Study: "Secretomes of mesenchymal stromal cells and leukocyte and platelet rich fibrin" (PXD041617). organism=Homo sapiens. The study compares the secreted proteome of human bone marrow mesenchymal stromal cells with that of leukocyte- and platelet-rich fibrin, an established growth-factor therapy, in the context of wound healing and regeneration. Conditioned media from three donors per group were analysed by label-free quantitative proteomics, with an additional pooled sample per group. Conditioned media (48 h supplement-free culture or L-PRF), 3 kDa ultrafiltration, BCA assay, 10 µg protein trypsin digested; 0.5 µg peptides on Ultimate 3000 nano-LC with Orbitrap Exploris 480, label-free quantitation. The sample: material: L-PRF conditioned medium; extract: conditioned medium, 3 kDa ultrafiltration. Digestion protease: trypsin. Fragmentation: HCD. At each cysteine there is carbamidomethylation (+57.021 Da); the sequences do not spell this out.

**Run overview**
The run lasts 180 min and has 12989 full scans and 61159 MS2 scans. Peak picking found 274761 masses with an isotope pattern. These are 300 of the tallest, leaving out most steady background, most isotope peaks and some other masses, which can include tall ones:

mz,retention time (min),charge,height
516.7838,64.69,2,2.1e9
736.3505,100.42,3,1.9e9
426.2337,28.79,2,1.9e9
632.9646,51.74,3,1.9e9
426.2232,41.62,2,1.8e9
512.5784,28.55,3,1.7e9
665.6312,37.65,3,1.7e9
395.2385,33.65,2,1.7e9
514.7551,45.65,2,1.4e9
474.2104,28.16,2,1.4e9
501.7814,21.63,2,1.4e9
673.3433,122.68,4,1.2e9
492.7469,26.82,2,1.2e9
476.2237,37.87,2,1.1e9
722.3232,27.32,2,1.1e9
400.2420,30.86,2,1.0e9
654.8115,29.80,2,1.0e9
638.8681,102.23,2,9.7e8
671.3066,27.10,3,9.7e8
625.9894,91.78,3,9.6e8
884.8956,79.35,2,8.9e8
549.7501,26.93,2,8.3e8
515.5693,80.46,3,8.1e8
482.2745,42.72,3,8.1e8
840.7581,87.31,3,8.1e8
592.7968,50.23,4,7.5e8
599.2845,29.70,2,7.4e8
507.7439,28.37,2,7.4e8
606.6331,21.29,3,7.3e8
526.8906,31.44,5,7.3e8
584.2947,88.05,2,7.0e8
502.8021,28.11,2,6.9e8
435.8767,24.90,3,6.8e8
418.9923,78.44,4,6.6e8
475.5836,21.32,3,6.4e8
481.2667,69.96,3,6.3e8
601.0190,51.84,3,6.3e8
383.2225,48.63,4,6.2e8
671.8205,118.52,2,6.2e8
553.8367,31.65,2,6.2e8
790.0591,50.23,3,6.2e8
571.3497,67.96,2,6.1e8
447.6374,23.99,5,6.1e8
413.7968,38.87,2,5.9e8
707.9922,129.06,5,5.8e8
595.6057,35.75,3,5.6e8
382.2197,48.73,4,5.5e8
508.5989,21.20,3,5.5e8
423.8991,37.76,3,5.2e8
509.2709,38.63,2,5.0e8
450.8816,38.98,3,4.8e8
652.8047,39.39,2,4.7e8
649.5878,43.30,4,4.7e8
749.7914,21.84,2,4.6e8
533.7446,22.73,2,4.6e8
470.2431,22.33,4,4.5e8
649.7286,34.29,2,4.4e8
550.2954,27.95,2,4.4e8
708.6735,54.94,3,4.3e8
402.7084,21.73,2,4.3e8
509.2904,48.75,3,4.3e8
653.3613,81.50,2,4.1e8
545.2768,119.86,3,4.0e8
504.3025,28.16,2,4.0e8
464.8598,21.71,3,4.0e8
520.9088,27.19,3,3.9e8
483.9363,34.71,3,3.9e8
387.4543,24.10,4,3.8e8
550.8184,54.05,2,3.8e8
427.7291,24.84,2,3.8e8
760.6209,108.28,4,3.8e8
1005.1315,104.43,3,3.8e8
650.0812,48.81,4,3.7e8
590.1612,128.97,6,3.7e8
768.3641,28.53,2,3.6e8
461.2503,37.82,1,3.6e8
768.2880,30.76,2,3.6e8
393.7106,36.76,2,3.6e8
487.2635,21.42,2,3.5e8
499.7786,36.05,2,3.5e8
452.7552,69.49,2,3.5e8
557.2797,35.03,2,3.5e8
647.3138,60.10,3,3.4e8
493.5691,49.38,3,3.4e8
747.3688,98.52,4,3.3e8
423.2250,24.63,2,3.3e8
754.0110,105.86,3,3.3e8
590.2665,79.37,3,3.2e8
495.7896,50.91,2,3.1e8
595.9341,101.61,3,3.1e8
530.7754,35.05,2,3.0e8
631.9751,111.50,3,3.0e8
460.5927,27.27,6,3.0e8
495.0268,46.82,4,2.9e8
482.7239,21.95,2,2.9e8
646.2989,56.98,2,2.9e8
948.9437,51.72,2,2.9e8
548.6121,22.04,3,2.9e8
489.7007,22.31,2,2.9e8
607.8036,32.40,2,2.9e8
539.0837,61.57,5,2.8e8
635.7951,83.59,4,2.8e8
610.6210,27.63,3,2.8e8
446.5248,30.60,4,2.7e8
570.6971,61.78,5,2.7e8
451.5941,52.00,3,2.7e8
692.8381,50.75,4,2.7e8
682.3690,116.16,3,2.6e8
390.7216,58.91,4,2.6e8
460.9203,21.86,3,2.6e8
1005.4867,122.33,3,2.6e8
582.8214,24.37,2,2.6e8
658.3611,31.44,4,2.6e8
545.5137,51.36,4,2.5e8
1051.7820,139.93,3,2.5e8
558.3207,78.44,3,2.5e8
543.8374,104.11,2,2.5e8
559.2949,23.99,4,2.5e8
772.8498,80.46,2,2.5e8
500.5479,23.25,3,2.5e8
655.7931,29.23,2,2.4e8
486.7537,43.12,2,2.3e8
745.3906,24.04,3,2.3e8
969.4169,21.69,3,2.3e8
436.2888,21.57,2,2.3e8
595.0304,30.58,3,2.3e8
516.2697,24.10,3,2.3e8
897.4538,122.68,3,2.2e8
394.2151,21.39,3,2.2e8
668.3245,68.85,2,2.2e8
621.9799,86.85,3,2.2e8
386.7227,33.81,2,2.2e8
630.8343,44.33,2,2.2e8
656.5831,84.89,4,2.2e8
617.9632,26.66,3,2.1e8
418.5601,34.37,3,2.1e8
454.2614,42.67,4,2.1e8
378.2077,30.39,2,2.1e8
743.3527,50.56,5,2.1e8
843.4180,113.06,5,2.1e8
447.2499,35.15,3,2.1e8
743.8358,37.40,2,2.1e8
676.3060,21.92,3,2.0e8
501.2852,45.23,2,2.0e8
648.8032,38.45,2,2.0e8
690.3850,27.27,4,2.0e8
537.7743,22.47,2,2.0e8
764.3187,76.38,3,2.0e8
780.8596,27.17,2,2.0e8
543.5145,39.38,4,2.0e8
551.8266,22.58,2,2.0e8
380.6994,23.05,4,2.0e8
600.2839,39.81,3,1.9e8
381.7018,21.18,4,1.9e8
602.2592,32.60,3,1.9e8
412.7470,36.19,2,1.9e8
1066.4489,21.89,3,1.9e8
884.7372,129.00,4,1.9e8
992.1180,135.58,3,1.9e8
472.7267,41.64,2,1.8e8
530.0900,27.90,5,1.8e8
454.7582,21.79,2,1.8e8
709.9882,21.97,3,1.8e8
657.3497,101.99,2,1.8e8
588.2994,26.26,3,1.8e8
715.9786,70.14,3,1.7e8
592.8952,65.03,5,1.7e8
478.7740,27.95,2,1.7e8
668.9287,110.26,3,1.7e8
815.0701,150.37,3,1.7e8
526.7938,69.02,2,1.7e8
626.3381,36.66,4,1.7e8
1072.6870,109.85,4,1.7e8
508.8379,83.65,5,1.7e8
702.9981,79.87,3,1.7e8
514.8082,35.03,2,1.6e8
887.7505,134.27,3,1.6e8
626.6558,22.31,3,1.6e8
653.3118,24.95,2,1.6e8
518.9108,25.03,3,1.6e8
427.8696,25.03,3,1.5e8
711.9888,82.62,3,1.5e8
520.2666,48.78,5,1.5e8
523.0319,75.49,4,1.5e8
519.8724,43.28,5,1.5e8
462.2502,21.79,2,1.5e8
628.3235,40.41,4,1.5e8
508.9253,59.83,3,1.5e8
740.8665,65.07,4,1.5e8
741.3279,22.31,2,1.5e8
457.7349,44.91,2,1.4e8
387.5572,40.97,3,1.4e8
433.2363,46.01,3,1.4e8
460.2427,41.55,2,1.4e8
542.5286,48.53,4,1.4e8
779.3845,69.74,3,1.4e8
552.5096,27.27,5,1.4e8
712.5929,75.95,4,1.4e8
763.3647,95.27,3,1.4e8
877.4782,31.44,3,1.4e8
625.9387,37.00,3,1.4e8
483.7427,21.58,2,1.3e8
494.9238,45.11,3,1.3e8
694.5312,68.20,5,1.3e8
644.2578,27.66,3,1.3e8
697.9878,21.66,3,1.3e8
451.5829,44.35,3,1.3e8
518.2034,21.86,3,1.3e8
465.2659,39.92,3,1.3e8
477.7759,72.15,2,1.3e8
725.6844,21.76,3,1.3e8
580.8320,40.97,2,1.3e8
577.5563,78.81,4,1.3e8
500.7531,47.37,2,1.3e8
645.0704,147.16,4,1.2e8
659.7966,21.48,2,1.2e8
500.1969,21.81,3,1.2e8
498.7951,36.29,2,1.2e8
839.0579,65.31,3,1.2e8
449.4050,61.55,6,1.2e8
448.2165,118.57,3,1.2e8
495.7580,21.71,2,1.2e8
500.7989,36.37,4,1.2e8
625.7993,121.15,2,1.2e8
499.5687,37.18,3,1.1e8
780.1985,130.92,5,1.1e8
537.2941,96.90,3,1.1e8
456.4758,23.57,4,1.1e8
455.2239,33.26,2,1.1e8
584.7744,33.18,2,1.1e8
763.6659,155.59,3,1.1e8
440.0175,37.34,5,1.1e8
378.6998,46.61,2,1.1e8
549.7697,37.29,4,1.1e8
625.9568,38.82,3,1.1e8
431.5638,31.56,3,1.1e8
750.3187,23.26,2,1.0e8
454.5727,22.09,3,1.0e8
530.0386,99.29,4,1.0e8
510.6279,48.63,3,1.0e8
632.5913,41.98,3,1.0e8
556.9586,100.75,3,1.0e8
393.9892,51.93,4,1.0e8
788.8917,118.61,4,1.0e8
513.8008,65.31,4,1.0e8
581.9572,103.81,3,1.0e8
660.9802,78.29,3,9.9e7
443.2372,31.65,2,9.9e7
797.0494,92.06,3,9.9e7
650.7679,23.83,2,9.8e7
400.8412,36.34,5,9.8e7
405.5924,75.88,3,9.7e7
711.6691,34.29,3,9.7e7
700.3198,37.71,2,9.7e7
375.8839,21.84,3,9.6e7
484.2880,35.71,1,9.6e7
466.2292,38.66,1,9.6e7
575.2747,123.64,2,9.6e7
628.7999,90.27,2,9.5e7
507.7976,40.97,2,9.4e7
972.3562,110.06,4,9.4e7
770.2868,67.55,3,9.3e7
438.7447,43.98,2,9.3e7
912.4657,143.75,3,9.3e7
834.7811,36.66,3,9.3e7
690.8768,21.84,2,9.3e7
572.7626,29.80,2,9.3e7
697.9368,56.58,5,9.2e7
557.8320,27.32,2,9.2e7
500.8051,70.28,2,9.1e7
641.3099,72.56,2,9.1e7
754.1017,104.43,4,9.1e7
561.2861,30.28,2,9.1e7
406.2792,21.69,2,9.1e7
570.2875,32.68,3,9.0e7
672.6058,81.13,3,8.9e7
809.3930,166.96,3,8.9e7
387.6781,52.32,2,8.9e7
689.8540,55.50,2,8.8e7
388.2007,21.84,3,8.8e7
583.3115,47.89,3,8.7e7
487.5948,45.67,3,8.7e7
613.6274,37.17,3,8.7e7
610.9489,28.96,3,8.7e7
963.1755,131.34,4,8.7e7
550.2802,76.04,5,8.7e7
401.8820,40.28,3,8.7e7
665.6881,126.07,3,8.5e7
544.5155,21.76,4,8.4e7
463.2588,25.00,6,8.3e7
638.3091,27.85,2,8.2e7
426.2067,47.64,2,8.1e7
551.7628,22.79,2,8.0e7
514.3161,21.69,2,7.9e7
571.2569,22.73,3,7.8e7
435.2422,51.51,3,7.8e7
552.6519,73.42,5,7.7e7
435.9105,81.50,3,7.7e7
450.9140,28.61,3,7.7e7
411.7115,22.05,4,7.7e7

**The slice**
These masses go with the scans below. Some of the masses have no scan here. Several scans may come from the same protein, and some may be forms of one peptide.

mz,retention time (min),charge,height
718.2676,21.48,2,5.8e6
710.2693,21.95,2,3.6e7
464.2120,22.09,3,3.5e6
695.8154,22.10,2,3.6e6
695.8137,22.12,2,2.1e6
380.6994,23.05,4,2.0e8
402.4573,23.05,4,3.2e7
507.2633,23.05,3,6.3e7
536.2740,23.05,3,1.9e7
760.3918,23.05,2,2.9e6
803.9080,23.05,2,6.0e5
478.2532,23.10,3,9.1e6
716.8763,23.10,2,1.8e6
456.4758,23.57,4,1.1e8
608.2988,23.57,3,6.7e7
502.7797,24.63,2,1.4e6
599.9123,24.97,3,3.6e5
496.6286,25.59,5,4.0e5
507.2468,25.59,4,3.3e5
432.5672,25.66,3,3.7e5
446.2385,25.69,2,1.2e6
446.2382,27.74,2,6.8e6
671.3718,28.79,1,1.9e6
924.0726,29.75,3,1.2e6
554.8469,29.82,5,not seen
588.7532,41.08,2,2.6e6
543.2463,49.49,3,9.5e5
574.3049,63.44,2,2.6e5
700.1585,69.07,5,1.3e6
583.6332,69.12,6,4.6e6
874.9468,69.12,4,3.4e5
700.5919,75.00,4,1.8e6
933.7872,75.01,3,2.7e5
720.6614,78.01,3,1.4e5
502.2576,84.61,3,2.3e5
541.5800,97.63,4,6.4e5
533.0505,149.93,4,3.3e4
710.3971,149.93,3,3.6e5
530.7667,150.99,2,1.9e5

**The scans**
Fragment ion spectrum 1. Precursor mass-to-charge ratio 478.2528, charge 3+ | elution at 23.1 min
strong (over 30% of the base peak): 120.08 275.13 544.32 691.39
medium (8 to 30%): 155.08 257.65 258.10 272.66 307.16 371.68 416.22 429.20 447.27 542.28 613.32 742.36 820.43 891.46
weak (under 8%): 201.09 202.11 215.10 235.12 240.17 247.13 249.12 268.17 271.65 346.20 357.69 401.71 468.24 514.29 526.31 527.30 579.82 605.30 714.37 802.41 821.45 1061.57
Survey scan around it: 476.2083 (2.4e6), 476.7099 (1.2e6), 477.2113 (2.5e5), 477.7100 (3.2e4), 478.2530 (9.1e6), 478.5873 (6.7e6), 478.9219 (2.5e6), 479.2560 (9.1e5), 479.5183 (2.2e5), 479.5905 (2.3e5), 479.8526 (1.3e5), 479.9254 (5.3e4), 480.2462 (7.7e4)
Marked peaks: y4 (447.27), y5 (544.32), y5²⁺ (272.66), y6 (691.39), y6²⁺ (346.20), y7 (820.43), y8 (891.46), y10 (1061.57), y11²⁺ (579.82), b2 (275.13), b4 (429.20), b4²⁺ (215.10), b5 (542.28), b5²⁺ (271.65), b6 (613.32), b6²⁺ (307.16), b7 (742.36), b7²⁺ (371.68), y5-H2O (526.31), y5-NH3 (527.30), y7-H2O (802.41), y7-H2O²⁺ (401.71), a2 (247.13), a5 (514.29), a7 (714.37), int(PG) (155.08), int(AE) (201.09), int(HP) (235.12), int(PGI) (268.17), int(PGIAE) (468.24), F immonium (120.08)
Candidate sequences:
1) HHPGIAEFPSRGK (confidence 0.99)
Protein: Fibrinogen alpha chain (FGA, P02671)

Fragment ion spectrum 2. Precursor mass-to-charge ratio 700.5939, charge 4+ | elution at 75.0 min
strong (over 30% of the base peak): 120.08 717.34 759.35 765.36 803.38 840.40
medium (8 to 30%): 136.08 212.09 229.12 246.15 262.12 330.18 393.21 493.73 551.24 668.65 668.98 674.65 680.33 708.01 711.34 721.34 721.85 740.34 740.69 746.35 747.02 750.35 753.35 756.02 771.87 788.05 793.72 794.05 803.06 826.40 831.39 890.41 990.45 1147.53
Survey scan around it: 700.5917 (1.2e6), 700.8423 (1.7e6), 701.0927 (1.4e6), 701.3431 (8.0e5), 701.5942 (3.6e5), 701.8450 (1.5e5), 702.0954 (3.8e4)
Marked peaks: y2 (246.15), y3 (393.21), b8²⁺ (493.73), b9²⁺ (551.24), b12²⁺ (721.34), b13²⁺ (771.87), b14²⁺ (840.40), b18³⁺ (674.65), b19³⁺ (717.34), b20³⁺ (746.35), b21²⁺ (1147.53), b21³⁺ (765.36), b22³⁺ (803.06), y2-NH3 (229.12), b14-H2O²⁺ (831.39), int(FN) (262.12), F immonium (120.08), b12²⁺ M+1 (721.85)
Candidate sequences:
1) SRPVRDCDDVLQTHPSGTQSGIFNI (confidence 0.90)
Protein: Fibrinogen alpha chain (FGA, P02671)

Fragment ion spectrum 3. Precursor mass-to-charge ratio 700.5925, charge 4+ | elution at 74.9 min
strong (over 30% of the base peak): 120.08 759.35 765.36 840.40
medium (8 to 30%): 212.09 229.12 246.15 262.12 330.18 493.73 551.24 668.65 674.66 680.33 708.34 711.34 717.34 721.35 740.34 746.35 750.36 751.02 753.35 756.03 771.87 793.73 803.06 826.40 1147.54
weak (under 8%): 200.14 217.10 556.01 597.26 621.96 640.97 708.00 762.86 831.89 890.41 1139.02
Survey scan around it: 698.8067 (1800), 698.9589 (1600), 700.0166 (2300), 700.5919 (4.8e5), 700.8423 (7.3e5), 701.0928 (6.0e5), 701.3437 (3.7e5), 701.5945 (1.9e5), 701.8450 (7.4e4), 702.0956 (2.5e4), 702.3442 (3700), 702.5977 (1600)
The same precursor as scan 2 and at about the same time. Recurring here: scan 2's b14²⁺, b18³⁺, b19³⁺, b20³⁺, b21²⁺, b21³⁺, b22³⁺ and y2.
Marked peaks: y2 (246.15), b8²⁺ (493.73), b9²⁺ (551.24), b12²⁺ (721.35), b13²⁺ (771.87), b14²⁺ (840.40), b16³⁺ (621.96), b17³⁺ (640.97), b18³⁺ (674.66), b19³⁺ (717.34), b20³⁺ (746.35), b21²⁺ (1147.54), b21³⁺ (765.36), b22³⁺ (803.06), y2-NH3 (229.12), b13-H2O²⁺ (762.86), b14-NH3²⁺ (831.89), b21-NH3²⁺ (1139.02), int(FN) (262.12), F immonium (120.08)
Candidate sequences:
1) SRPVRDCDDVLQTHPSGTQSGIFNI (confidence 0.99)
Protein: Fibrinogen alpha chain (FGA, P02671)

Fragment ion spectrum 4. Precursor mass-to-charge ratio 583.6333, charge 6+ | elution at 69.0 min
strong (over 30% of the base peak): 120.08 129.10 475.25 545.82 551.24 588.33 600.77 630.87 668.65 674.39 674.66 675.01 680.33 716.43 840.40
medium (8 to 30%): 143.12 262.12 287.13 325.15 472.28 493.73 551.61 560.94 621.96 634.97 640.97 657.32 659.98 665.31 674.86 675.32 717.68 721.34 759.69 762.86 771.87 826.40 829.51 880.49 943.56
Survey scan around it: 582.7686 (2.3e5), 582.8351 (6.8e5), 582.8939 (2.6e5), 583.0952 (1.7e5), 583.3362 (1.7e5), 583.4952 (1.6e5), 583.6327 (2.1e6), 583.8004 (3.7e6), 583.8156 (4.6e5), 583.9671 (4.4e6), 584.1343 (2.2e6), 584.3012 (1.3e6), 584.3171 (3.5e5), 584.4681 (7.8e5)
Against scan 2, the neutral mass is about 697.41 Da heavier. The peaks in common include scan 2's b8²⁺, b9²⁺, b12²⁺, b13²⁺, b14²⁺ and b18³⁺. Moved by the same mass: scan 2's y2 to 943.56 (y9 here).
Marked peaks: y5 (475.25), y6 (588.33), y7 (716.43), y8 (829.51), y9 (943.56), y9²⁺ (472.28), y10²⁺ (545.82), y12²⁺ (630.87), b8²⁺ (493.73), b9²⁺ (551.24), b10²⁺ (600.77), b11²⁺ (657.32), b12²⁺ (721.34), b13²⁺ (771.87), b14²⁺ (840.40), b16³⁺ (621.96), b17³⁺ (640.97), b18³⁺ (674.66), y1-H2O (129.10), b13-H2O²⁺ (762.86), int(FN) (262.12), int(GTQ) (287.13), F immonium (120.08)
Candidate sequences:
1) SRPVRDCDDVLQTHPSGTQSGIFNIKLPGSSK (confidence 0.99)
Protein: Fibrinogen alpha chain (FGA, P02671)

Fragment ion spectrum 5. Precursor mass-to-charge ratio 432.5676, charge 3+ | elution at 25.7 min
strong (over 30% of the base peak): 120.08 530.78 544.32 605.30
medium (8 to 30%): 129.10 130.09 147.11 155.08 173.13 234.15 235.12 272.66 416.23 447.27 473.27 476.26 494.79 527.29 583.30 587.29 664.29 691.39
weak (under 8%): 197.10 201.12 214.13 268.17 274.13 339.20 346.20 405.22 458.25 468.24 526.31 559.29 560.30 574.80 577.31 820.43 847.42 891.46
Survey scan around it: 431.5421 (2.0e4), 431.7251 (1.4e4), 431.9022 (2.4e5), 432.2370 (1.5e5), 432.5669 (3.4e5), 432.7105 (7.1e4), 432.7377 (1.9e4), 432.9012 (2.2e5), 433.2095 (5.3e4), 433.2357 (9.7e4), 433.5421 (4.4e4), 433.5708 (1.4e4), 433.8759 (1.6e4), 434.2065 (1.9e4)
Relative to scan 1, this peptide measures about 137.06 Da lighter. Shared peaks include scan 1's y4, y5, y5²⁺, y6, y6²⁺, y7 and y8. Shifted by that mass: scan 1's b5 to 405.22 (b4 here), b6 to 476.26 (b5 here), b7 to 605.30 (b6 here).
Marked peaks: y1 (147.11), y4 (447.27), y5 (544.32), y5²⁺ (272.66), y6 (691.39), y6²⁺ (346.20), y7 (820.43), y8 (891.46), b2 (235.12), b4 (405.22), b5 (476.26), b6 (605.30), y1-H2O (129.10), y1-NH3 (130.09), y5-H2O (526.31), y5-NH3 (527.29), b3-H2O (274.13), b5-H2O (458.25), b6-H2O (587.29), a6 (577.31), int(PG) (155.08), int(RG) (214.13), int(PGI) (268.17), int(PGIA) (339.20), int(PGIAE) (468.24), F immonium (120.08)
Candidate sequences:
1) HPGIAEFPSRGK (confidence 0.99)
Protein: Fibrinogen alpha chain (FGA, P02671)

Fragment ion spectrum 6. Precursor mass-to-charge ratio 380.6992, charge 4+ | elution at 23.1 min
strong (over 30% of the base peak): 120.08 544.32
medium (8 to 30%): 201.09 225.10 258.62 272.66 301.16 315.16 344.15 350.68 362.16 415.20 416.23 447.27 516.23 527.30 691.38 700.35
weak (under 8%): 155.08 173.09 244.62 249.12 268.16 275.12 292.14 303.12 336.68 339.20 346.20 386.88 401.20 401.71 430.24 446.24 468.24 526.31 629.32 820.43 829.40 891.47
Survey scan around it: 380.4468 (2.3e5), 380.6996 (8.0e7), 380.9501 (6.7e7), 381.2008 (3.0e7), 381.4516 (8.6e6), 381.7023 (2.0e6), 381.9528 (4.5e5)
Compared with scan 1, the neutral mass is about 87.03 Da heavier. Shared peaks include that scan's y4, y5, y5²⁺, y6, y6²⁺, y7 and y8. Moved by the same mass, divided by the ion's charge: scan 1's b2 to 362.16 (b3 here), b4 to 516.23 (b5 here), b4²⁺ to 258.62 (b5²⁺ here), b5 to 629.32 (b6 here), b5²⁺ to 315.16 (b6²⁺ here).
Marked peaks: y4 (447.27), y5 (544.32), y5²⁺ (272.66), y6 (691.38), y6²⁺ (346.20), y7 (820.43), y8 (891.47), y8²⁺ (446.24), y11³⁺ (386.88), b2 (225.10), b3 (362.16), b5 (516.23), b5²⁺ (258.62), b6 (629.32), b6²⁺ (315.16), b7 (700.35), b7²⁺ (350.68), b8 (829.40), b8²⁺ (415.20), y4-NH3 (430.24), y5-H2O (526.31), y5-NH3 (527.30), y7-H2O²⁺ (401.71), b3-H2O (344.15), int(PG) (155.08), int(AE-CO) (173.09), int(AE) (201.09), int(PGI) (268.16), int(HH) (275.12), int(HPG) (292.14), int(SRG) (301.16), int(PGIA) (339.20), int(PGIAE) (468.24), F immonium (120.08)
Candidate sequences:
1) SHHPGIAEFPSRGK (confidence 0.99)
Protein: Fibrinogen alpha chain (FGA, P02671)

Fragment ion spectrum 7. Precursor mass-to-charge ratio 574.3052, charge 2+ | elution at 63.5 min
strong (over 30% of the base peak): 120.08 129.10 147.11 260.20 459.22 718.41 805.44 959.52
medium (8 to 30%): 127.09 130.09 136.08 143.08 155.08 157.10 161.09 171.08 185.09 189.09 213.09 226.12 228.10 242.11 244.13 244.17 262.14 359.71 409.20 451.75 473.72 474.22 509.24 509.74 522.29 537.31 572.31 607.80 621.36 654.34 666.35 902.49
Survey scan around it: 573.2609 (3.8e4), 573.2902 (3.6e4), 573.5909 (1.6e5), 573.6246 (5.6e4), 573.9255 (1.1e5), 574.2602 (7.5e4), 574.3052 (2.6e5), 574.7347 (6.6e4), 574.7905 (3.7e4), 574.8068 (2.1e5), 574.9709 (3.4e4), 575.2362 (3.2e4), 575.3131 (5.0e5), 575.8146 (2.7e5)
Marked peaks: y1 (147.11), y2 (260.20), y4 (522.29), y5 (621.36), y6 (718.41), y6²⁺ (359.71), y7 (805.44), y8 (902.49), y8²⁺ (451.75), y9 (959.52), b2 (189.09), y1-H2O (129.10), y1-NH3 (130.09), b2-H2O (171.08), b3-H2O (228.10), b6-H2O (509.24), a2 (161.09), int(GP-CO) (127.09), int(GP) (155.08), int(PS-CO) (157.10), int(PS) (185.09), int(GPS) (242.11), int(PVFD) (459.22), int(PVFDI) (572.31), F immonium (120.08)
Candidate sequences:
1) STGPSPVFDIK (confidence 0.99)
Protein: Receptor-type tyrosine-protein phosphatase eta (PTPRJ, Q12913)

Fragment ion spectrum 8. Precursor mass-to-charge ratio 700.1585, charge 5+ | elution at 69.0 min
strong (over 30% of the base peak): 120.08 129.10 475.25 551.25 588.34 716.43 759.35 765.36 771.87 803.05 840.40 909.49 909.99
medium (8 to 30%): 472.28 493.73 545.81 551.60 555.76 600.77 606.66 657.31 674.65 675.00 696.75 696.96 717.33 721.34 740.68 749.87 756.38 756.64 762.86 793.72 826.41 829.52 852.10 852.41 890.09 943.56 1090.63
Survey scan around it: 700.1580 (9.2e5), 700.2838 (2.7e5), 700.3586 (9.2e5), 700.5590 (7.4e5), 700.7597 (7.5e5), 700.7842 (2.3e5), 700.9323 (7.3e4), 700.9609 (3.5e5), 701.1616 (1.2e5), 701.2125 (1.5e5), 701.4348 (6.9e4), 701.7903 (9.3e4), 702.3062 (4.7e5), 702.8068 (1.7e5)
Same neutral mass as scan 4, in a different charge state and at about the same time. Shared peaks include that scan's b18³⁺, y5, y6, y7, y8, y9, y9²⁺ and y10²⁺.
Marked peaks: y5 (475.25), y6 (588.34), y7 (716.43), y8 (829.52), y9 (943.56), y9²⁺ (472.28), y10 (1090.63), y10²⁺ (545.81), y18²⁺ (909.49), y18³⁺ (606.66), b8²⁺ (493.73), b9²⁺ (551.25), b10²⁺ (600.77), b11²⁺ (657.31), b12²⁺ (721.34), b13²⁺ (771.87), b14²⁺ (840.40), b18³⁺ (674.65), b21³⁺ (765.36), b22³⁺ (803.05), b24³⁺ (890.09), y1-H2O (129.10), b13-H2O²⁺ (762.86), prec-NH3⁵⁺ (696.75), F immonium (120.08), prec-NH3⁵⁺ M+1 (696.96), y18²⁺ M+1 (909.99)
Candidate sequences:
1) SRPVRDCDDVLQTHPSGTQSGIFNIKLPGSSK (confidence 0.99)
Protein: Fibrinogen alpha chain (FGA, P02671)

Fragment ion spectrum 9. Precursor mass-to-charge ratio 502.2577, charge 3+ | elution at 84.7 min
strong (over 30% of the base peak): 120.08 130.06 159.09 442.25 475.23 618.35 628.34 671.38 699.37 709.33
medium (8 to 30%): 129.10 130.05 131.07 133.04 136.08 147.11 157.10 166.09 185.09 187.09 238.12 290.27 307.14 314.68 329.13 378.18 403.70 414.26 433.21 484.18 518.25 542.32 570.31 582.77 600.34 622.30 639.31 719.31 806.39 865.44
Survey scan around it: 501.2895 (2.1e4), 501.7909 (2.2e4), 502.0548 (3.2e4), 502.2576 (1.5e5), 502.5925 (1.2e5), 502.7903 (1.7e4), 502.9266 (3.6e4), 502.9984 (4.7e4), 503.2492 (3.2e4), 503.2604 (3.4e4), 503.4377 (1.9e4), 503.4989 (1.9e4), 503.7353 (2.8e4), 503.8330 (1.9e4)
Marked peaks: y1 (147.11), y2 (307.14), y3 (378.18), y4 (475.23), y4²⁺ (238.12), y5 (622.30), y6 (709.33), y7 (806.39), y7²⁺ (403.70), b3 (442.25), b4 (628.34), b4²⁺ (314.68), b5 (699.37), y1-H2O (129.10), b7-H2O (865.44), a3 (414.26), a4 (600.34), a5 (671.38), int(PS-CO) (157.10), int(PS) (185.09), int(PAC) (329.13), F immonium (120.08), C(cam) immonium (133.04), W immonium (159.09)
Candidate sequences:
1) RWVWAPSFPACK (confidence 0.99)
Protein: Megakaryocyte and platelet inhibitory receptor G6b (MPIG6B, O95866)

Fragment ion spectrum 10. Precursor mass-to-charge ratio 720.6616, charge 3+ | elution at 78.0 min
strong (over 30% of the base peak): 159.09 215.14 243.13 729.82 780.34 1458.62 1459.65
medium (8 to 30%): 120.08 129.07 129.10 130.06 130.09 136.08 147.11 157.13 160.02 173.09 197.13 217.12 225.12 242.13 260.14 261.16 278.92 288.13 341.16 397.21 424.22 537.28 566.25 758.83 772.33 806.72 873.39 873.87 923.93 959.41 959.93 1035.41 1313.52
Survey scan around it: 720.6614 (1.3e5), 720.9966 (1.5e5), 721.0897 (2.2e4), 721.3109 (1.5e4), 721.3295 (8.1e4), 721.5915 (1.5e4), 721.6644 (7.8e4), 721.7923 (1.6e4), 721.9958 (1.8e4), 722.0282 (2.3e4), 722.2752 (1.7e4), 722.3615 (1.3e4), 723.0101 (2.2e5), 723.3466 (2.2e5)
Marked peaks: y1 (147.11), y2 (261.16), y3 (424.22), y8²⁺ (566.25), y11 (1458.62), y11²⁺ (729.82), y12²⁺ (780.34), y13²⁺ (873.39), y15²⁺ (959.41), b2 (243.13), y1-H2O (129.10), y1-NH3 (130.09), b2-H2O (225.12), b4-H2O (397.21), a2 (215.14), int(AT) (173.09), int(TW-CO) (260.14), int(TW) (288.13), F immonium (120.08), Y immonium (136.08), W immonium (159.09)
Candidate sequences:
1) ELATWTPTEFRECDYNK (confidence 0.99)
Protein: Protein S100-A3 (S100A3, P33764)

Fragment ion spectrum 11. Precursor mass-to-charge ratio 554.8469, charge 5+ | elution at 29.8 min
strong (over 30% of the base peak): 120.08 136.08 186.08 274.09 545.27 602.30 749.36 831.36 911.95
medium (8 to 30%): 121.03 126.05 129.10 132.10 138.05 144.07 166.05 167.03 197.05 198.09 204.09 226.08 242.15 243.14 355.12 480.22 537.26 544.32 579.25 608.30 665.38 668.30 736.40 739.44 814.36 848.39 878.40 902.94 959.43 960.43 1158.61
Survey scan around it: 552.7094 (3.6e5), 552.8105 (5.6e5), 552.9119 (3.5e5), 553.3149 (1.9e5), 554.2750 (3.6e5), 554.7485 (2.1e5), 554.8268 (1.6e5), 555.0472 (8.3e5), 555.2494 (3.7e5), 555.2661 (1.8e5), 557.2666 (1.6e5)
Marked peaks: no ion series assigned
Candidate sequences: no peptide assigned

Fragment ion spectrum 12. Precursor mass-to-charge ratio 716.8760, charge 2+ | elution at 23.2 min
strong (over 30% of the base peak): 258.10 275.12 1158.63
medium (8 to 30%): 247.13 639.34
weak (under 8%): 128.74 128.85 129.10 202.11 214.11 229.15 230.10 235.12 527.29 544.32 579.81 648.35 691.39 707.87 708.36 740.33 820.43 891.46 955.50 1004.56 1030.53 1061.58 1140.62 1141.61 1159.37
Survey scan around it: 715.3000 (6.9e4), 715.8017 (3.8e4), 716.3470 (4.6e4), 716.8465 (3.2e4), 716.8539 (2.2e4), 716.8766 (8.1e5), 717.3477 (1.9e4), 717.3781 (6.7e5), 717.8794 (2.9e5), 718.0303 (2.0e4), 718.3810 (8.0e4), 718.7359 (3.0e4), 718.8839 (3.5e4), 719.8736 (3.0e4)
The same neutral mass as scan 1, in a different charge state and at about the same time. The peaks in common include that scan's b2, y5, y6, y7, y8, y10 and y11²⁺.
Marked peaks: y5 (544.32), y6 (691.39), y7 (820.43), y8 (891.46), y9 (1004.56), y10 (1061.58), y11 (1158.63), y11²⁺ (579.81), y12²⁺ (648.35), b2 (275.12), y1-H2O (129.10), y5-NH3 (527.29), y11-H2O (1140.62), y11-NH3 (1141.61), y12-H2O²⁺ (639.34), a2 (247.13), prec-H2O²⁺ (707.87), prec-NH3²⁺ (708.36), int(HP) (235.12)
Candidate sequences:
1) HHPGIAEFPSRGK (confidence 0.99)
Protein: Fibrinogen alpha chain (FGA, P02671)

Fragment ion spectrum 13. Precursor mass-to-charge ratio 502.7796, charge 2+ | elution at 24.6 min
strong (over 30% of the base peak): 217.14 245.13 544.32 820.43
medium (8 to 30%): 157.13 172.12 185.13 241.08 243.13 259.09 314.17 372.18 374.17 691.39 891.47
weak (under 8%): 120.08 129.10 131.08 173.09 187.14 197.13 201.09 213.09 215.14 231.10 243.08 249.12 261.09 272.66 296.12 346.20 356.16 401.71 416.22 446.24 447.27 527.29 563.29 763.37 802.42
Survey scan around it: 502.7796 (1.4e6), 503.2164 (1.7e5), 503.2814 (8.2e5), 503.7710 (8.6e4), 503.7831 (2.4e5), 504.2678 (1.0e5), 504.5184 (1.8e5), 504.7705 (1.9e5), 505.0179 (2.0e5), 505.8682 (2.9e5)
Relative to scan 5, the neutral mass is about 291.14 Da lighter. Shared peaks include that scan's y4, y5, y5²⁺, y6, y6²⁺, y7 and y8. Shifted by that mass: scan 5's b5 to 185.13 (b2 here), b6 to 314.17 (b3 here).
Marked peaks: y4 (447.27), y5 (544.32), y5²⁺ (272.66), y6 (691.39), y6²⁺ (346.20), y7 (820.43), y8 (891.47), y8²⁺ (446.24), b2 (185.13), b3 (314.17), y1-H2O (129.10), y5-NH3 (527.29), y7-H2O (802.42), y7-H2O²⁺ (401.71), a2 (157.13), int(AE-CO) (173.09), int(AE) (201.09), int(EFP-H2O) (356.16), int(EFP) (374.17), F immonium (120.08)
Candidate sequences:
1) IAEFPSRGK (confidence 0.99)
Protein: Fibrinogen alpha chain (FGA, P02671)

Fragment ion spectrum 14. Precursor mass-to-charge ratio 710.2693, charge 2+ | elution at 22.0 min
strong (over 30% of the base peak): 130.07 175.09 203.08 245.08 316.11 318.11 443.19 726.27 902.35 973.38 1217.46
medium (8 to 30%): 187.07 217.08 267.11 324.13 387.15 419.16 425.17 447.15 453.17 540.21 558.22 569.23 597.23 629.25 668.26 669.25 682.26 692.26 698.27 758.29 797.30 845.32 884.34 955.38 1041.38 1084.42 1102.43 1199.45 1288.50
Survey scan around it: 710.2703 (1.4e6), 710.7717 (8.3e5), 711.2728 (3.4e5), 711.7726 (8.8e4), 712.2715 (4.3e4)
Marked peaks: y4 (443.19), y5 (558.22), y6 (629.25), y7 (758.29), y8 (845.32), y9 (902.35), y10 (973.38), y11 (1102.43), y12 (1217.46), y13 (1288.50), b2 (203.08), b3 (318.11), b4 (447.15), y4-H2O (425.17), y5-H2O (540.21), y9-H2O (884.34), y10-H2O (955.38), y11-H2O (1084.42), y12-H2O (1199.45), a2 (175.09), a4 (419.16), int(AD) (187.07), int(SE) (217.08), int(DE) (245.08), int(HE) (267.11), int(ADE) (316.11), int(ADH) (324.13), int(ADEA) (387.15), int(EADH) (453.17)
Candidate sequences:
1) MADEAGSEADHEGT (confidence 0.99)
Protein: Fibrinogen alpha chain (FGA, P02671)

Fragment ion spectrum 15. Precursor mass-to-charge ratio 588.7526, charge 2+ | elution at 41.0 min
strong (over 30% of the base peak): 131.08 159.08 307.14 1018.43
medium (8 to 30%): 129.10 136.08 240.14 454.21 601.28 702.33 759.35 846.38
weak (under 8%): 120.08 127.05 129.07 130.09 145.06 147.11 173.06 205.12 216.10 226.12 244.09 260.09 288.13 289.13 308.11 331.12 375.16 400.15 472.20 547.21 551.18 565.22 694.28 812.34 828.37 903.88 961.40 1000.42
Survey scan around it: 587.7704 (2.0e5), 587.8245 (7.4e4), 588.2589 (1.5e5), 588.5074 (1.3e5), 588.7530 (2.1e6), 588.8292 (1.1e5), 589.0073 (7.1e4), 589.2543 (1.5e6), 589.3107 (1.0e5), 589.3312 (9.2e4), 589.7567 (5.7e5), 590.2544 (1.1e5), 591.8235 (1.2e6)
Marked peaks: y1 (147.11), y2 (307.14), y3 (454.21), y4 (601.28), y5 (702.33), y6 (759.35), y7 (846.38), y8 (961.40), y9 (1018.43), b2 (159.08), b3 (216.10), b4 (331.12), y1-H2O (129.10), y1-NH3 (130.09), y2-H2O (289.13), y7-H2O (828.37), y8-H2O²⁺ (472.20), y9-H2O (1000.42), b5-H2O (400.15), a2 (131.08), int(SG-H2O) (127.05), int(AG) (129.07), int(SG) (145.06), int(GD) (173.06), int(AGD) (244.09), int(GDS) (260.09), int(FC) (308.11), F immonium (120.08)
Candidate sequences:
1) SAGDSGTFFCK (confidence 0.99)
Protein: Megakaryocyte and platelet inhibitory receptor G6b (MPIG6B, O95866)

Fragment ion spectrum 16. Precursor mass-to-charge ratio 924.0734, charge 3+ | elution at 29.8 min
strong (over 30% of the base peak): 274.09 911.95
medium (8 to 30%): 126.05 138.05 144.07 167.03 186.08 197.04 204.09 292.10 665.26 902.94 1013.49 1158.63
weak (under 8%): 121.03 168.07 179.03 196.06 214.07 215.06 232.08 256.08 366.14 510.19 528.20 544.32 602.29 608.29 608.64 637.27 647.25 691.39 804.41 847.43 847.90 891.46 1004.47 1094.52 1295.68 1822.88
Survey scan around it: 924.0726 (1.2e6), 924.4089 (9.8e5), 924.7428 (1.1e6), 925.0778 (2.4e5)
Marked peaks: no ion series assigned
Candidate sequences: unassigned

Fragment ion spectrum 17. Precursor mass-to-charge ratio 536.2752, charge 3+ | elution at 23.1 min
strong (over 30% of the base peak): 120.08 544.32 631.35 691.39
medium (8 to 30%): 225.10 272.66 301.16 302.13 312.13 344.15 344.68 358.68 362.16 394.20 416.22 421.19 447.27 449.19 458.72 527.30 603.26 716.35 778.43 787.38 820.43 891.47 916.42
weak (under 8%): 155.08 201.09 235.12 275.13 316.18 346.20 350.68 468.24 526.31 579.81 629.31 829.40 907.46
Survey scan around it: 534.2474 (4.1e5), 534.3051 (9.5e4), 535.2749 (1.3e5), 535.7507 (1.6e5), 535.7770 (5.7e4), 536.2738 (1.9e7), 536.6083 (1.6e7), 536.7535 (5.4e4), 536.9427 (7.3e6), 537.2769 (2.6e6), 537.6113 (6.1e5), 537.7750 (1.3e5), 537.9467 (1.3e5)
Against scan 6, the neutral mass is about 87.04 Da heavier. The two peak together, so the shorter may have broken off the longer in the ion source. Recurring here: scan 6's y4, y5, y5²⁺, y6, y6²⁺, y7 and y8. Shifted by that mass, divided by the ion's charge: that scan's b2 to 312.13 (b3 here), b3 to 449.19 (b4 here), b5 to 603.26 (b6 here), b5²⁺ to 302.13 (b6²⁺ here), b6 to 716.35 (b7 here).
Marked peaks: y4 (447.27), y5 (544.32), y5²⁺ (272.66), y6 (691.39), y6²⁺ (346.20), y7 (820.43), y8 (891.47), y11²⁺ (579.81), b3 (312.13), b4 (449.19), b4²⁺ (225.10), b6 (603.26), b6²⁺ (302.13), b7 (716.35), b7²⁺ (358.68), b8 (787.38), b8²⁺ (394.20), b9 (916.42), b9²⁺ (458.72), y5-H2O (526.31), y5-NH3 (527.30), a4 (421.19), int(PG) (155.08), int(AE) (201.09), int(HP) (235.12), int(HH) (275.13), int(SRG) (301.16), int(SHH-H2O) (344.15), int(SHH) (362.16), int(PGIAE) (468.24), F immonium (120.08)
Candidate sequences:
1) SSHHPGIAEFPSRGK (confidence 0.99)
Protein: Fibrinogen alpha chain (FGA, P02671)

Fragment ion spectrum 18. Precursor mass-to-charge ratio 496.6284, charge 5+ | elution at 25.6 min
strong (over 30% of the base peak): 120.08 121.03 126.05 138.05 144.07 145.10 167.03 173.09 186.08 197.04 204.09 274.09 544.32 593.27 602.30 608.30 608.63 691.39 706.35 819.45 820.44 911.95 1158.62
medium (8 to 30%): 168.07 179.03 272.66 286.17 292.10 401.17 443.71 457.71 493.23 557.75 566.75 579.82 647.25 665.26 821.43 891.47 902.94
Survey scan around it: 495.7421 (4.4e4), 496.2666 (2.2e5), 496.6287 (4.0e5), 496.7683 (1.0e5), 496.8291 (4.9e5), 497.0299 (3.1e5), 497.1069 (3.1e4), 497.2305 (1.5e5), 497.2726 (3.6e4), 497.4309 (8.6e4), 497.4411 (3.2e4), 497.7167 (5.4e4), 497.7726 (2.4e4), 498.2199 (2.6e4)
Marked peaks: no ion series assigned
Candidate sequences: unidentified

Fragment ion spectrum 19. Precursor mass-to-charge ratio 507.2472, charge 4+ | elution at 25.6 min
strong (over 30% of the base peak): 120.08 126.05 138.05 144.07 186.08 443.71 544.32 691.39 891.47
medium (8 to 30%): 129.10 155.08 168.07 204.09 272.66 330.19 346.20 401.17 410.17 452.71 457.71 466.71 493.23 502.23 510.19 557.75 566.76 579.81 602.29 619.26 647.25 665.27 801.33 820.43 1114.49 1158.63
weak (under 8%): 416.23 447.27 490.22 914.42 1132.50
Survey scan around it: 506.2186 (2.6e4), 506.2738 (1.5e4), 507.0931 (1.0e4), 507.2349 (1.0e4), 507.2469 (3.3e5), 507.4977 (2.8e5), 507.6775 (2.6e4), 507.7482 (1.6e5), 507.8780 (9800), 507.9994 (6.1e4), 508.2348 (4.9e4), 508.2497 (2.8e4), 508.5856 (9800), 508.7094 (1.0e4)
Marked peaks: no ion series assigned
Candidate sequences: not identified

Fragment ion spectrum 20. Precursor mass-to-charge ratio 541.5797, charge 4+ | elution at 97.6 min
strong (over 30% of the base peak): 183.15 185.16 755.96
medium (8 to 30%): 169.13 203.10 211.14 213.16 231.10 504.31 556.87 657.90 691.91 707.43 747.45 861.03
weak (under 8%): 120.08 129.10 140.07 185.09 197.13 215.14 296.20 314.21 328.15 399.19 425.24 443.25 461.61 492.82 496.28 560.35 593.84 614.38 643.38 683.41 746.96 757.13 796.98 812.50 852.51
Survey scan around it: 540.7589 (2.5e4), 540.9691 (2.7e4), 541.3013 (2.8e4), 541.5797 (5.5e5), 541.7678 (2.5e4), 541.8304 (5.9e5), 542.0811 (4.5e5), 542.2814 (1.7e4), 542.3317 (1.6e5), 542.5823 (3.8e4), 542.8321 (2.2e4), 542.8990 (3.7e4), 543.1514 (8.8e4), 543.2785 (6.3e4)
Marked peaks: y5 (560.35), y10²⁺ (556.87), y11²⁺ (614.38), y12²⁺ (657.90), y13²⁺ (707.43), y14²⁺ (755.96), y14³⁺ (504.31), y15²⁺ (812.50), y16²⁺ (861.03), b2 (213.16), b3 (314.21), b4 (443.25), y1-H2O (129.10), y14-H2O²⁺ (746.96), y14-NH3²⁺ (747.45), y16-NH3²⁺ (852.51), b3-H2O (296.20), b4-H2O (425.24), a2 (185.16), int(PV-CO) (169.13), int(PI-CO) (183.15), int(PV) (197.13), int(TE-CO) (203.10), int(PI) (211.14), int(IT) (215.14), int(TE) (231.10), int(TEP) (328.15), int(PVSD) (399.19)
Candidate sequences:
1) VITEPIPVSDLRVALTGVRK (confidence 0.99)
Protein: Receptor-type tyrosine-protein phosphatase eta (PTPRJ, Q12913)

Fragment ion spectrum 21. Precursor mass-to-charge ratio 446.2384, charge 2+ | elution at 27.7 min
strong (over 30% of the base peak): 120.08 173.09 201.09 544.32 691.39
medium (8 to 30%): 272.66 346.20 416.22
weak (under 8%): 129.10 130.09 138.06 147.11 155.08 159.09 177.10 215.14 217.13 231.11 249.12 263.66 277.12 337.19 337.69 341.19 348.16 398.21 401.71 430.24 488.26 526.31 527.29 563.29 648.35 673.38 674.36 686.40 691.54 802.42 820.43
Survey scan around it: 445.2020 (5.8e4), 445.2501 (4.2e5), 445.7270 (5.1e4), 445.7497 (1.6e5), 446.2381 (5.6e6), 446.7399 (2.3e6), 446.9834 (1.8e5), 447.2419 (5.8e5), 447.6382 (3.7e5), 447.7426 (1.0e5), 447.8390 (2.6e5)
Relative to scan 13, this peptide measures about 113.08 Da lighter. Shared peaks include that scan's y5, y5²⁺, y6, y6²⁺ and y7. Shifted by that mass: scan 13's b3 to 201.09 (b2 here).
Marked peaks: y1 (147.11), y5 (544.32), y5²⁺ (272.66), y6 (691.39), y6²⁺ (346.20), y7 (820.43), b2 (201.09), b3 (348.16), y1-H2O (129.10), y1-NH3 (130.09), y4-NH3 (430.24), y5-H2O (526.31), y5-NH3 (527.29), y5-H2O²⁺ (263.66), y6-H2O (673.38), y6-NH3 (674.36), y6-H2O²⁺ (337.19), y6-NH3²⁺ (337.69), y7-H2O (802.42), y7-H2O²⁺ (401.71), a2 (173.09), int(EF-CO) (249.12), int(EF) (277.12), int(PSR) (341.19), int(PSRG) (398.21), int(FPSR) (488.26), F immonium (120.08)
Candidate sequences:
1) AEFPSRGK (confidence 0.98)
Protein: Fibrinogen alpha chain (FGA, P02671)

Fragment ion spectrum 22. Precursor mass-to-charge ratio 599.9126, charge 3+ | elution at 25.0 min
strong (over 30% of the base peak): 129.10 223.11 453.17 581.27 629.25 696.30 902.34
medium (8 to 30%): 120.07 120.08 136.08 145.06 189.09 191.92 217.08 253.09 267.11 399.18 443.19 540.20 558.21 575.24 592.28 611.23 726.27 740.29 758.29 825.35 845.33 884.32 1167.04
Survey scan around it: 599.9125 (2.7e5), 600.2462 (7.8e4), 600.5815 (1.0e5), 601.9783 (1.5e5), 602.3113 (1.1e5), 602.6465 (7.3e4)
Relative to scan 14, the neutral mass is about 378.19 Da heavier. The peaks in common include scan 14's y4, y5, y6, y7, y8 and y9. Moved by the same mass: that scan's b2 to 581.27 (b5 here), b3 to 696.30 (b6 here), b4 to 825.35 (b7 here).
Marked peaks: y1 (120.07), y4 (443.19), y5 (558.21), y6 (629.25), y7 (758.29), y8 (845.33), y9 (902.34), b5 (581.27), b6 (696.30), b7 (825.35), y5-H2O (540.20), y6-H2O (611.23), y7-H2O (740.29), a2 (223.11), int(GS) (145.06), int(SE-CO) (189.09), int(SE) (217.08), int(DH) (253.09), int(HE) (267.11), int(EADH) (453.17), Y immonium (136.08)
Candidate sequences:
1) SYKMADEAGSEADHEGT (confidence 0.99)
Protein: Fibrinogen alpha chain (FGA, P02671)

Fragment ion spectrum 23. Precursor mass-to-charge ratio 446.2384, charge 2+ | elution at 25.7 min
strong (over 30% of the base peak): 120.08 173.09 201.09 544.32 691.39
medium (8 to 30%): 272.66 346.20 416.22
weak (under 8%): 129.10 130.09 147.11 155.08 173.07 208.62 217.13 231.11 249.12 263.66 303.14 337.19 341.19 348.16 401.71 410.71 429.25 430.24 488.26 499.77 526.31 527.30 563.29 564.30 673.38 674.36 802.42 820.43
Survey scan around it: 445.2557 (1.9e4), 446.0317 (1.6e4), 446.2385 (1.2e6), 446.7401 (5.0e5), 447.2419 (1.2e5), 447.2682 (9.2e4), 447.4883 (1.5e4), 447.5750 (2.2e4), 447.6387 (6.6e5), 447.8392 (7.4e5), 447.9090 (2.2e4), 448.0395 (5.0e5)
The same precursor as scan 21, but 2 min earlier. Shared peaks include that scan's b2, b3, y1, y5, y5²⁺, y6, y6²⁺ and y7.
Marked peaks: y1 (147.11), y5 (544.32), y5²⁺ (272.66), y6 (691.39), y6²⁺ (346.20), y7 (820.43), b2 (201.09), b3 (348.16), y1-H2O (129.10), y1-NH3 (130.09), y4-H2O (429.25), y4-NH3 (430.24), y5-H2O (526.31), y5-NH3 (527.30), y5-H2O²⁺ (263.66), y6-H2O (673.38), y6-NH3 (674.36), y6-H2O²⁺ (337.19), y7-H2O (802.42), y7-H2O²⁺ (401.71), a2 (173.09), int(PSR) (341.19), F immonium (120.08)
Candidate sequences:
1) AEFPSRGK (confidence 0.98)
Protein: Fibrinogen alpha chain (FGA, P02671)

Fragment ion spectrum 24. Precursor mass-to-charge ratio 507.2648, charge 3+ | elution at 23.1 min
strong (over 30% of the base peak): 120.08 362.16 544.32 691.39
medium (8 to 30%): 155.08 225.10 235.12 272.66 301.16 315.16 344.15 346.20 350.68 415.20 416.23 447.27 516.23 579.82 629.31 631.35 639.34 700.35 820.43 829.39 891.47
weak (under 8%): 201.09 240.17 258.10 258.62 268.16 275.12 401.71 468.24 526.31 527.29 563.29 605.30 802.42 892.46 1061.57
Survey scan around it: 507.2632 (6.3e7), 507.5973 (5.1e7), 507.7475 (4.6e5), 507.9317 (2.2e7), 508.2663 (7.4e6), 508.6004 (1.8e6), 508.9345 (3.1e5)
The same neutral mass as scan 6, in a different charge state and at about the same time. Recurring here: scan 6's b8²⁺, y4, y5, y5²⁺, y6, y6²⁺, y7 and y8.
Marked peaks: y4 (447.27), y5 (544.32), y5²⁺ (272.66), y6 (691.39), y6²⁺ (346.20), y7 (820.43), y8 (891.47), y10 (1061.57), y11²⁺ (579.82), b2 (225.10), b3 (362.16), b5 (516.23), b5²⁺ (258.62), b6 (629.31), b6²⁺ (315.16), b7 (700.35), b7²⁺ (350.68), b8 (829.39), b8²⁺ (415.20), y5-H2O (526.31), y5-NH3 (527.29), y7-H2O (802.42), y7-H2O²⁺ (401.71), y12-H2O²⁺ (639.34), b3-H2O (344.15), int(PG) (155.08), int(AE) (201.09), int(HP) (235.12), int(PGI) (268.16), int(HH) (275.12), int(SRG) (301.16), int(PGIAE) (468.24), F immonium (120.08)
Candidate sequences:
1) SHHPGIAEFPSRGK (confidence 0.98)
Protein: Fibrinogen alpha chain (FGA, P02671)

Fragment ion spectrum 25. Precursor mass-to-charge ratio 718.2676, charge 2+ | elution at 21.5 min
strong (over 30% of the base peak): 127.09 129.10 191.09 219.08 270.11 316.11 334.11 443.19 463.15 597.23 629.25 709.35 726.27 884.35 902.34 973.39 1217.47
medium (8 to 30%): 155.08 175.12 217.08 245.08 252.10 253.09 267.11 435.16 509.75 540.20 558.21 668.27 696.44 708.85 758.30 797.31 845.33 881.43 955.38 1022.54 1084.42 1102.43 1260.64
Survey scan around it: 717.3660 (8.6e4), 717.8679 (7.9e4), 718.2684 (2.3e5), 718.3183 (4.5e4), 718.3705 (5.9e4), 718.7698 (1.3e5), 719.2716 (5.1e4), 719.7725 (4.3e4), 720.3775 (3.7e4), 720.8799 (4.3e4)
Against scan 14, the neutral mass is about 16.00 Da heavier. Recurring here: scan 14's y5, y6, y7, y8, y9, y10, y11 and y12. Shifted by that mass: scan 14's b2 to 219.08, b3 to 334.11, b4 to 463.15.
Marked peaks: y4 (443.19), y5 (558.21), y6 (629.25), y7 (758.30), y8 (845.33), y9 (902.34), y10 (973.39), y11 (1102.43), y12 (1217.47), b2 (219.08), b3 (334.11), b4 (463.15), y5-H2O (540.20), y9-H2O (884.35), y10-H2O (955.38), y11-H2O (1084.42), b2-CH4SO (155.08), b3-CH4SO (270.11), a2 (191.09), a4 (435.16), int(SE) (217.08), int(DE) (245.08), int(DH) (253.09), int(HE) (267.11)
Candidate sequences:
1) M(ox)ADEAGSEADHEGT (confidence 0.99)
Protein: Fibrinogen alpha chain (FGA, P02671)

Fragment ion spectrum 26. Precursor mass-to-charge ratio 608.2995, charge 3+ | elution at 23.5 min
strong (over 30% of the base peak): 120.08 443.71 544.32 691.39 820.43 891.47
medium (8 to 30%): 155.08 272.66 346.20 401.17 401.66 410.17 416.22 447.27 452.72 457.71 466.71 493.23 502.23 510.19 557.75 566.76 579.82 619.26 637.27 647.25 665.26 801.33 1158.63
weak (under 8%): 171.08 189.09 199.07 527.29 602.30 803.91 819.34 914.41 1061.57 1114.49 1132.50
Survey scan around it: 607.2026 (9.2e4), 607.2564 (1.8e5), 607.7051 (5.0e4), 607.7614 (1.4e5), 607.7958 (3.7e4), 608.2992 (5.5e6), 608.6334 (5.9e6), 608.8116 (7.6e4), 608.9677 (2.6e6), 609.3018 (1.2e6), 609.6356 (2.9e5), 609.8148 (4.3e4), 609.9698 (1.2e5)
Compared with scan 17, the neutral mass is about 216.07 Da heavier. Recurring here: that scan's y4, y5, y5²⁺, y6, y6²⁺, y7, y8 and y11²⁺. Shifted by that mass, divided by the ion's charge: that scan's b4 to 665.26 (b6 here), b6 to 819.34 (b8 here), b6²⁺ to 410.17 (b8²⁺ here), b7²⁺ to 466.71 (b9²⁺ here), b8²⁺ to 502.23 (b10²⁺ here).
Marked peaks: y4 (447.27), y5 (544.32), y5²⁺ (272.66), y6 (691.39), y6²⁺ (346.20), y7 (820.43), y8 (891.47), y10 (1061.57), y11 (1158.63), y11²⁺ (579.82), y15²⁺ (803.91), b6 (665.26), b8 (819.34), b8²⁺ (410.17), b9²⁺ (466.71), b10²⁺ (502.23), b11 (1132.50), b11²⁺ (566.76), y5-NH3 (527.29), b2-H2O (199.07), b5-H2O (510.19), b6-H2O (647.25), b8-H2O (801.33), b8-H2O²⁺ (401.17), b9-H2O (914.41), b9-H2O²⁺ (457.71), b10-H2O²⁺ (493.23), b11-H2O (1114.49), b11-H2O²⁺ (557.75), a2 (189.09), a6 (637.27), prec-H2O³⁺ (602.30), int(PG) (155.08), F immonium (120.08)
Candidate sequences:
1) ESSSHHPGIAEFPSRGK (confidence 0.99)
Protein: Fibrinogen alpha chain (FGA, P02671)

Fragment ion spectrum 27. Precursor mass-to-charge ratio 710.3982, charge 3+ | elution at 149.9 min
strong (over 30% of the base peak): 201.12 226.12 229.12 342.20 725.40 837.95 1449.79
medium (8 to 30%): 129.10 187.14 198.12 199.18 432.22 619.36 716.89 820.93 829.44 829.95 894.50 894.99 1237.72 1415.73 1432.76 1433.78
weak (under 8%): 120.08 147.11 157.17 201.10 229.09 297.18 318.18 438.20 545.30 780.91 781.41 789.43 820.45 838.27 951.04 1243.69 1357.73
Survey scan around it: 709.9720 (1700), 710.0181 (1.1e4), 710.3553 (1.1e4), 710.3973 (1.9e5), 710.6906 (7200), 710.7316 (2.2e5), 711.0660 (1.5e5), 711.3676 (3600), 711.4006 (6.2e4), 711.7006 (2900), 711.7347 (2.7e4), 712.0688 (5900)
Marked peaks: y1 (147.11), y3 (318.18), y4 (432.22), y5 (545.30), y10 (1237.72), y10²⁺ (619.36), y12 (1449.79), y12²⁺ (725.40), y13²⁺ (789.43), y14²⁺ (837.95), y15²⁺ (894.50), y16²⁺ (951.04), b2 (229.12), b3 (342.20), y1-H2O (129.10), y12-NH3 (1432.76), y12-NH3²⁺ (716.89), y13-NH3²⁺ (780.91), y14-NH3²⁺ (829.44), a2 (201.12), int(PQ-CO) (198.12), int(PQ) (226.12), int(PQPD) (438.20), F immonium (120.08), y13-NH3²⁺ M+1 (781.41)
Candidate sequences:
1) DLLLPQPDLRYLFLNGNK (confidence 0.99)
Protein: Leucine-rich alpha-2-glycoprotein (LRG1, P02750)

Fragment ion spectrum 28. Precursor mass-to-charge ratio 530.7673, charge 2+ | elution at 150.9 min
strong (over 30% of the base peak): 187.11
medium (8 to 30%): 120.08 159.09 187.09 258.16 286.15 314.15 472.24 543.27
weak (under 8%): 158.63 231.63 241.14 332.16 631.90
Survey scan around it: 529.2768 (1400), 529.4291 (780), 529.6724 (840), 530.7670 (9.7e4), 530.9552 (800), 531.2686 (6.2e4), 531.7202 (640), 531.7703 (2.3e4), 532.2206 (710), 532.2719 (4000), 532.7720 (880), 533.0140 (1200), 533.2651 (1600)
Marked peaks: y2 (187.11), b2 (286.15), b3 (472.24), b4 (543.27), a2 (258.16), int(PSF-H2O) (314.15), int(PSF) (332.16), F immonium (120.08), W immonium (159.09)
Candidate sequences:
1) WVWAPSFPA (confidence 0.99)
Protein: Megakaryocyte and platelet inhibitory receptor G6b (MPIG6B, O95866)

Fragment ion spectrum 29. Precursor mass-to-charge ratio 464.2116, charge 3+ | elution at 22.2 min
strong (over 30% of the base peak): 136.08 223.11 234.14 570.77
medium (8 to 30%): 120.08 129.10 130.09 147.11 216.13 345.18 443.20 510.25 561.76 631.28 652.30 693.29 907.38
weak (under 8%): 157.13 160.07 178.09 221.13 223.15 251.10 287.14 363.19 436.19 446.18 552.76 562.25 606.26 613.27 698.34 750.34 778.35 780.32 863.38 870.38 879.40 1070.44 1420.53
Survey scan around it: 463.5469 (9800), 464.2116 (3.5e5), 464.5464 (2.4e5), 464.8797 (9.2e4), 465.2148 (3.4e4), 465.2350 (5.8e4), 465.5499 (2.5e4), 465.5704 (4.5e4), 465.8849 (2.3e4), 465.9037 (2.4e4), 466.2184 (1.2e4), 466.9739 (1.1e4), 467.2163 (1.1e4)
Marked peaks: y1 (147.11), y2 (234.14), y3 (363.19), y4 (510.25), y6 (698.34), y8 (870.38), y10²⁺ (570.77), y11²⁺ (652.30), b2 (251.10), b6 (693.29), b7 (780.32), y1-H2O (129.10), y1-NH3 (130.09), y2-H2O (216.13), y3-H2O (345.18), y10-H2O²⁺ (561.76), y10-NH3²⁺ (562.25), a2 (223.11), int(NRGD) (443.20), F immonium (120.08), Y immonium (136.08)
Candidate sequences:
1) SYNRGDSTFESK (confidence 0.99)
Protein: Fibrinogen alpha chain (FGA, P02671)

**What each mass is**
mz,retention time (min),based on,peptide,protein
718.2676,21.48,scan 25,M(ox)ADEAGSEADHEGT,FGA
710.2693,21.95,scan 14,MADEAGSEADHEGT,FGA
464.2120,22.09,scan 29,SYNRGDSTFESK,FGA
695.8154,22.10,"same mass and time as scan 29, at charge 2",SYNRGDSTFESK,FGA
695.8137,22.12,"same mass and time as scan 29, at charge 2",SYNRGDSTFESK,FGA
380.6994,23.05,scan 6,SHHPGIAEFPSRGK,FGA
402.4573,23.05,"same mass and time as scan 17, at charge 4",SSHHPGIAEFPSRGK,FGA
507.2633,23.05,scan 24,SHHPGIAEFPSRGK,FGA
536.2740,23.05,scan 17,SSHHPGIAEFPSRGK,FGA
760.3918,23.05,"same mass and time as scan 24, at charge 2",SHHPGIAEFPSRGK,FGA
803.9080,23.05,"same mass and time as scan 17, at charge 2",SSHHPGIAEFPSRGK,FGA
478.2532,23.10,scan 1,HHPGIAEFPSRGK,FGA
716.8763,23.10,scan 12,HHPGIAEFPSRGK,FGA
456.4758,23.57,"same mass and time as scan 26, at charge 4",ESSSHHPGIAEFPSRGK,FGA
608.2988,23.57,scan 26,ESSSHHPGIAEFPSRGK,FGA
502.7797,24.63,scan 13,IAEFPSRGK,FGA
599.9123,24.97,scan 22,SYKMADEAGSEADHEGT,FGA
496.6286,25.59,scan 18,unlabelled,-
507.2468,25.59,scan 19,unlabelled,-
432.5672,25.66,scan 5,HPGIAEFPSRGK,FGA
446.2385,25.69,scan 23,AEFPSRGK,FGA
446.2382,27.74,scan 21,AEFPSRGK,FGA
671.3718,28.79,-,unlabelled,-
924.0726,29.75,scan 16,unlabelled,-
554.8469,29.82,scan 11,unlabelled,-
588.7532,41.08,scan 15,SAGDSGTFFCK,MPIG6B
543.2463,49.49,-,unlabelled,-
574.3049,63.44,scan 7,STGPSPVFDIK,PTPRJ
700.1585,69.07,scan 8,SRPVRDCDDVLQTHPSGTQSGIFNIKLPGSSK,FGA
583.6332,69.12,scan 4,SRPVRDCDDVLQTHPSGTQSGIFNIKLPGSSK,FGA
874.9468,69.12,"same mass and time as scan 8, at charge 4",SRPVRDCDDVLQTHPSGTQSGIFNIKLPGSSK,FGA
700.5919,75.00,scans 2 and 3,SRPVRDCDDVLQTHPSGTQSGIFNI,FGA
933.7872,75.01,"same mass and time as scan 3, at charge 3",SRPVRDCDDVLQTHPSGTQSGIFNI,FGA
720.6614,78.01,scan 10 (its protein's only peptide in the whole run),ELATWTPTEFRECDYNK,S100A3 (rests on one peptide)
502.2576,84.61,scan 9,RWVWAPSFPACK,MPIG6B
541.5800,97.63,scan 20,VITEPIPVSDLRVALTGVRK,PTPRJ
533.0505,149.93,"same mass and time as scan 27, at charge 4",DLLLPQPDLRYLFLNGNK,LRG1
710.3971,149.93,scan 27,DLLLPQPDLRYLFLNGNK,LRG1
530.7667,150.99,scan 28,WVWAPSFPA,MPIG6B

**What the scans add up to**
- Scans 1, 2, 3, 4, 5, 6, 8, 12, 13, 14, 17, 21, 22, 23, 24, 25, 26 and 29: 12 peptides of Fibrinogen alpha chain (FGA, P02671). These scans cover residues 559-575, 588-616 and 626-657 of its 866 residues.
- Scans 7 and 20: 2 peptides of Receptor-type tyrosine-protein phosphatase eta (PTPRJ, Q12913). These scans cover residues 116-126 and 203-222 of its 1337 residues.
- Scans 9, 15 and 28: 3 peptides of Megakaryocyte and platelet inhibitory receptor G6b (MPIG6B, O95866). These scans cover residues 43-54 and 99-109 of its 241 residues.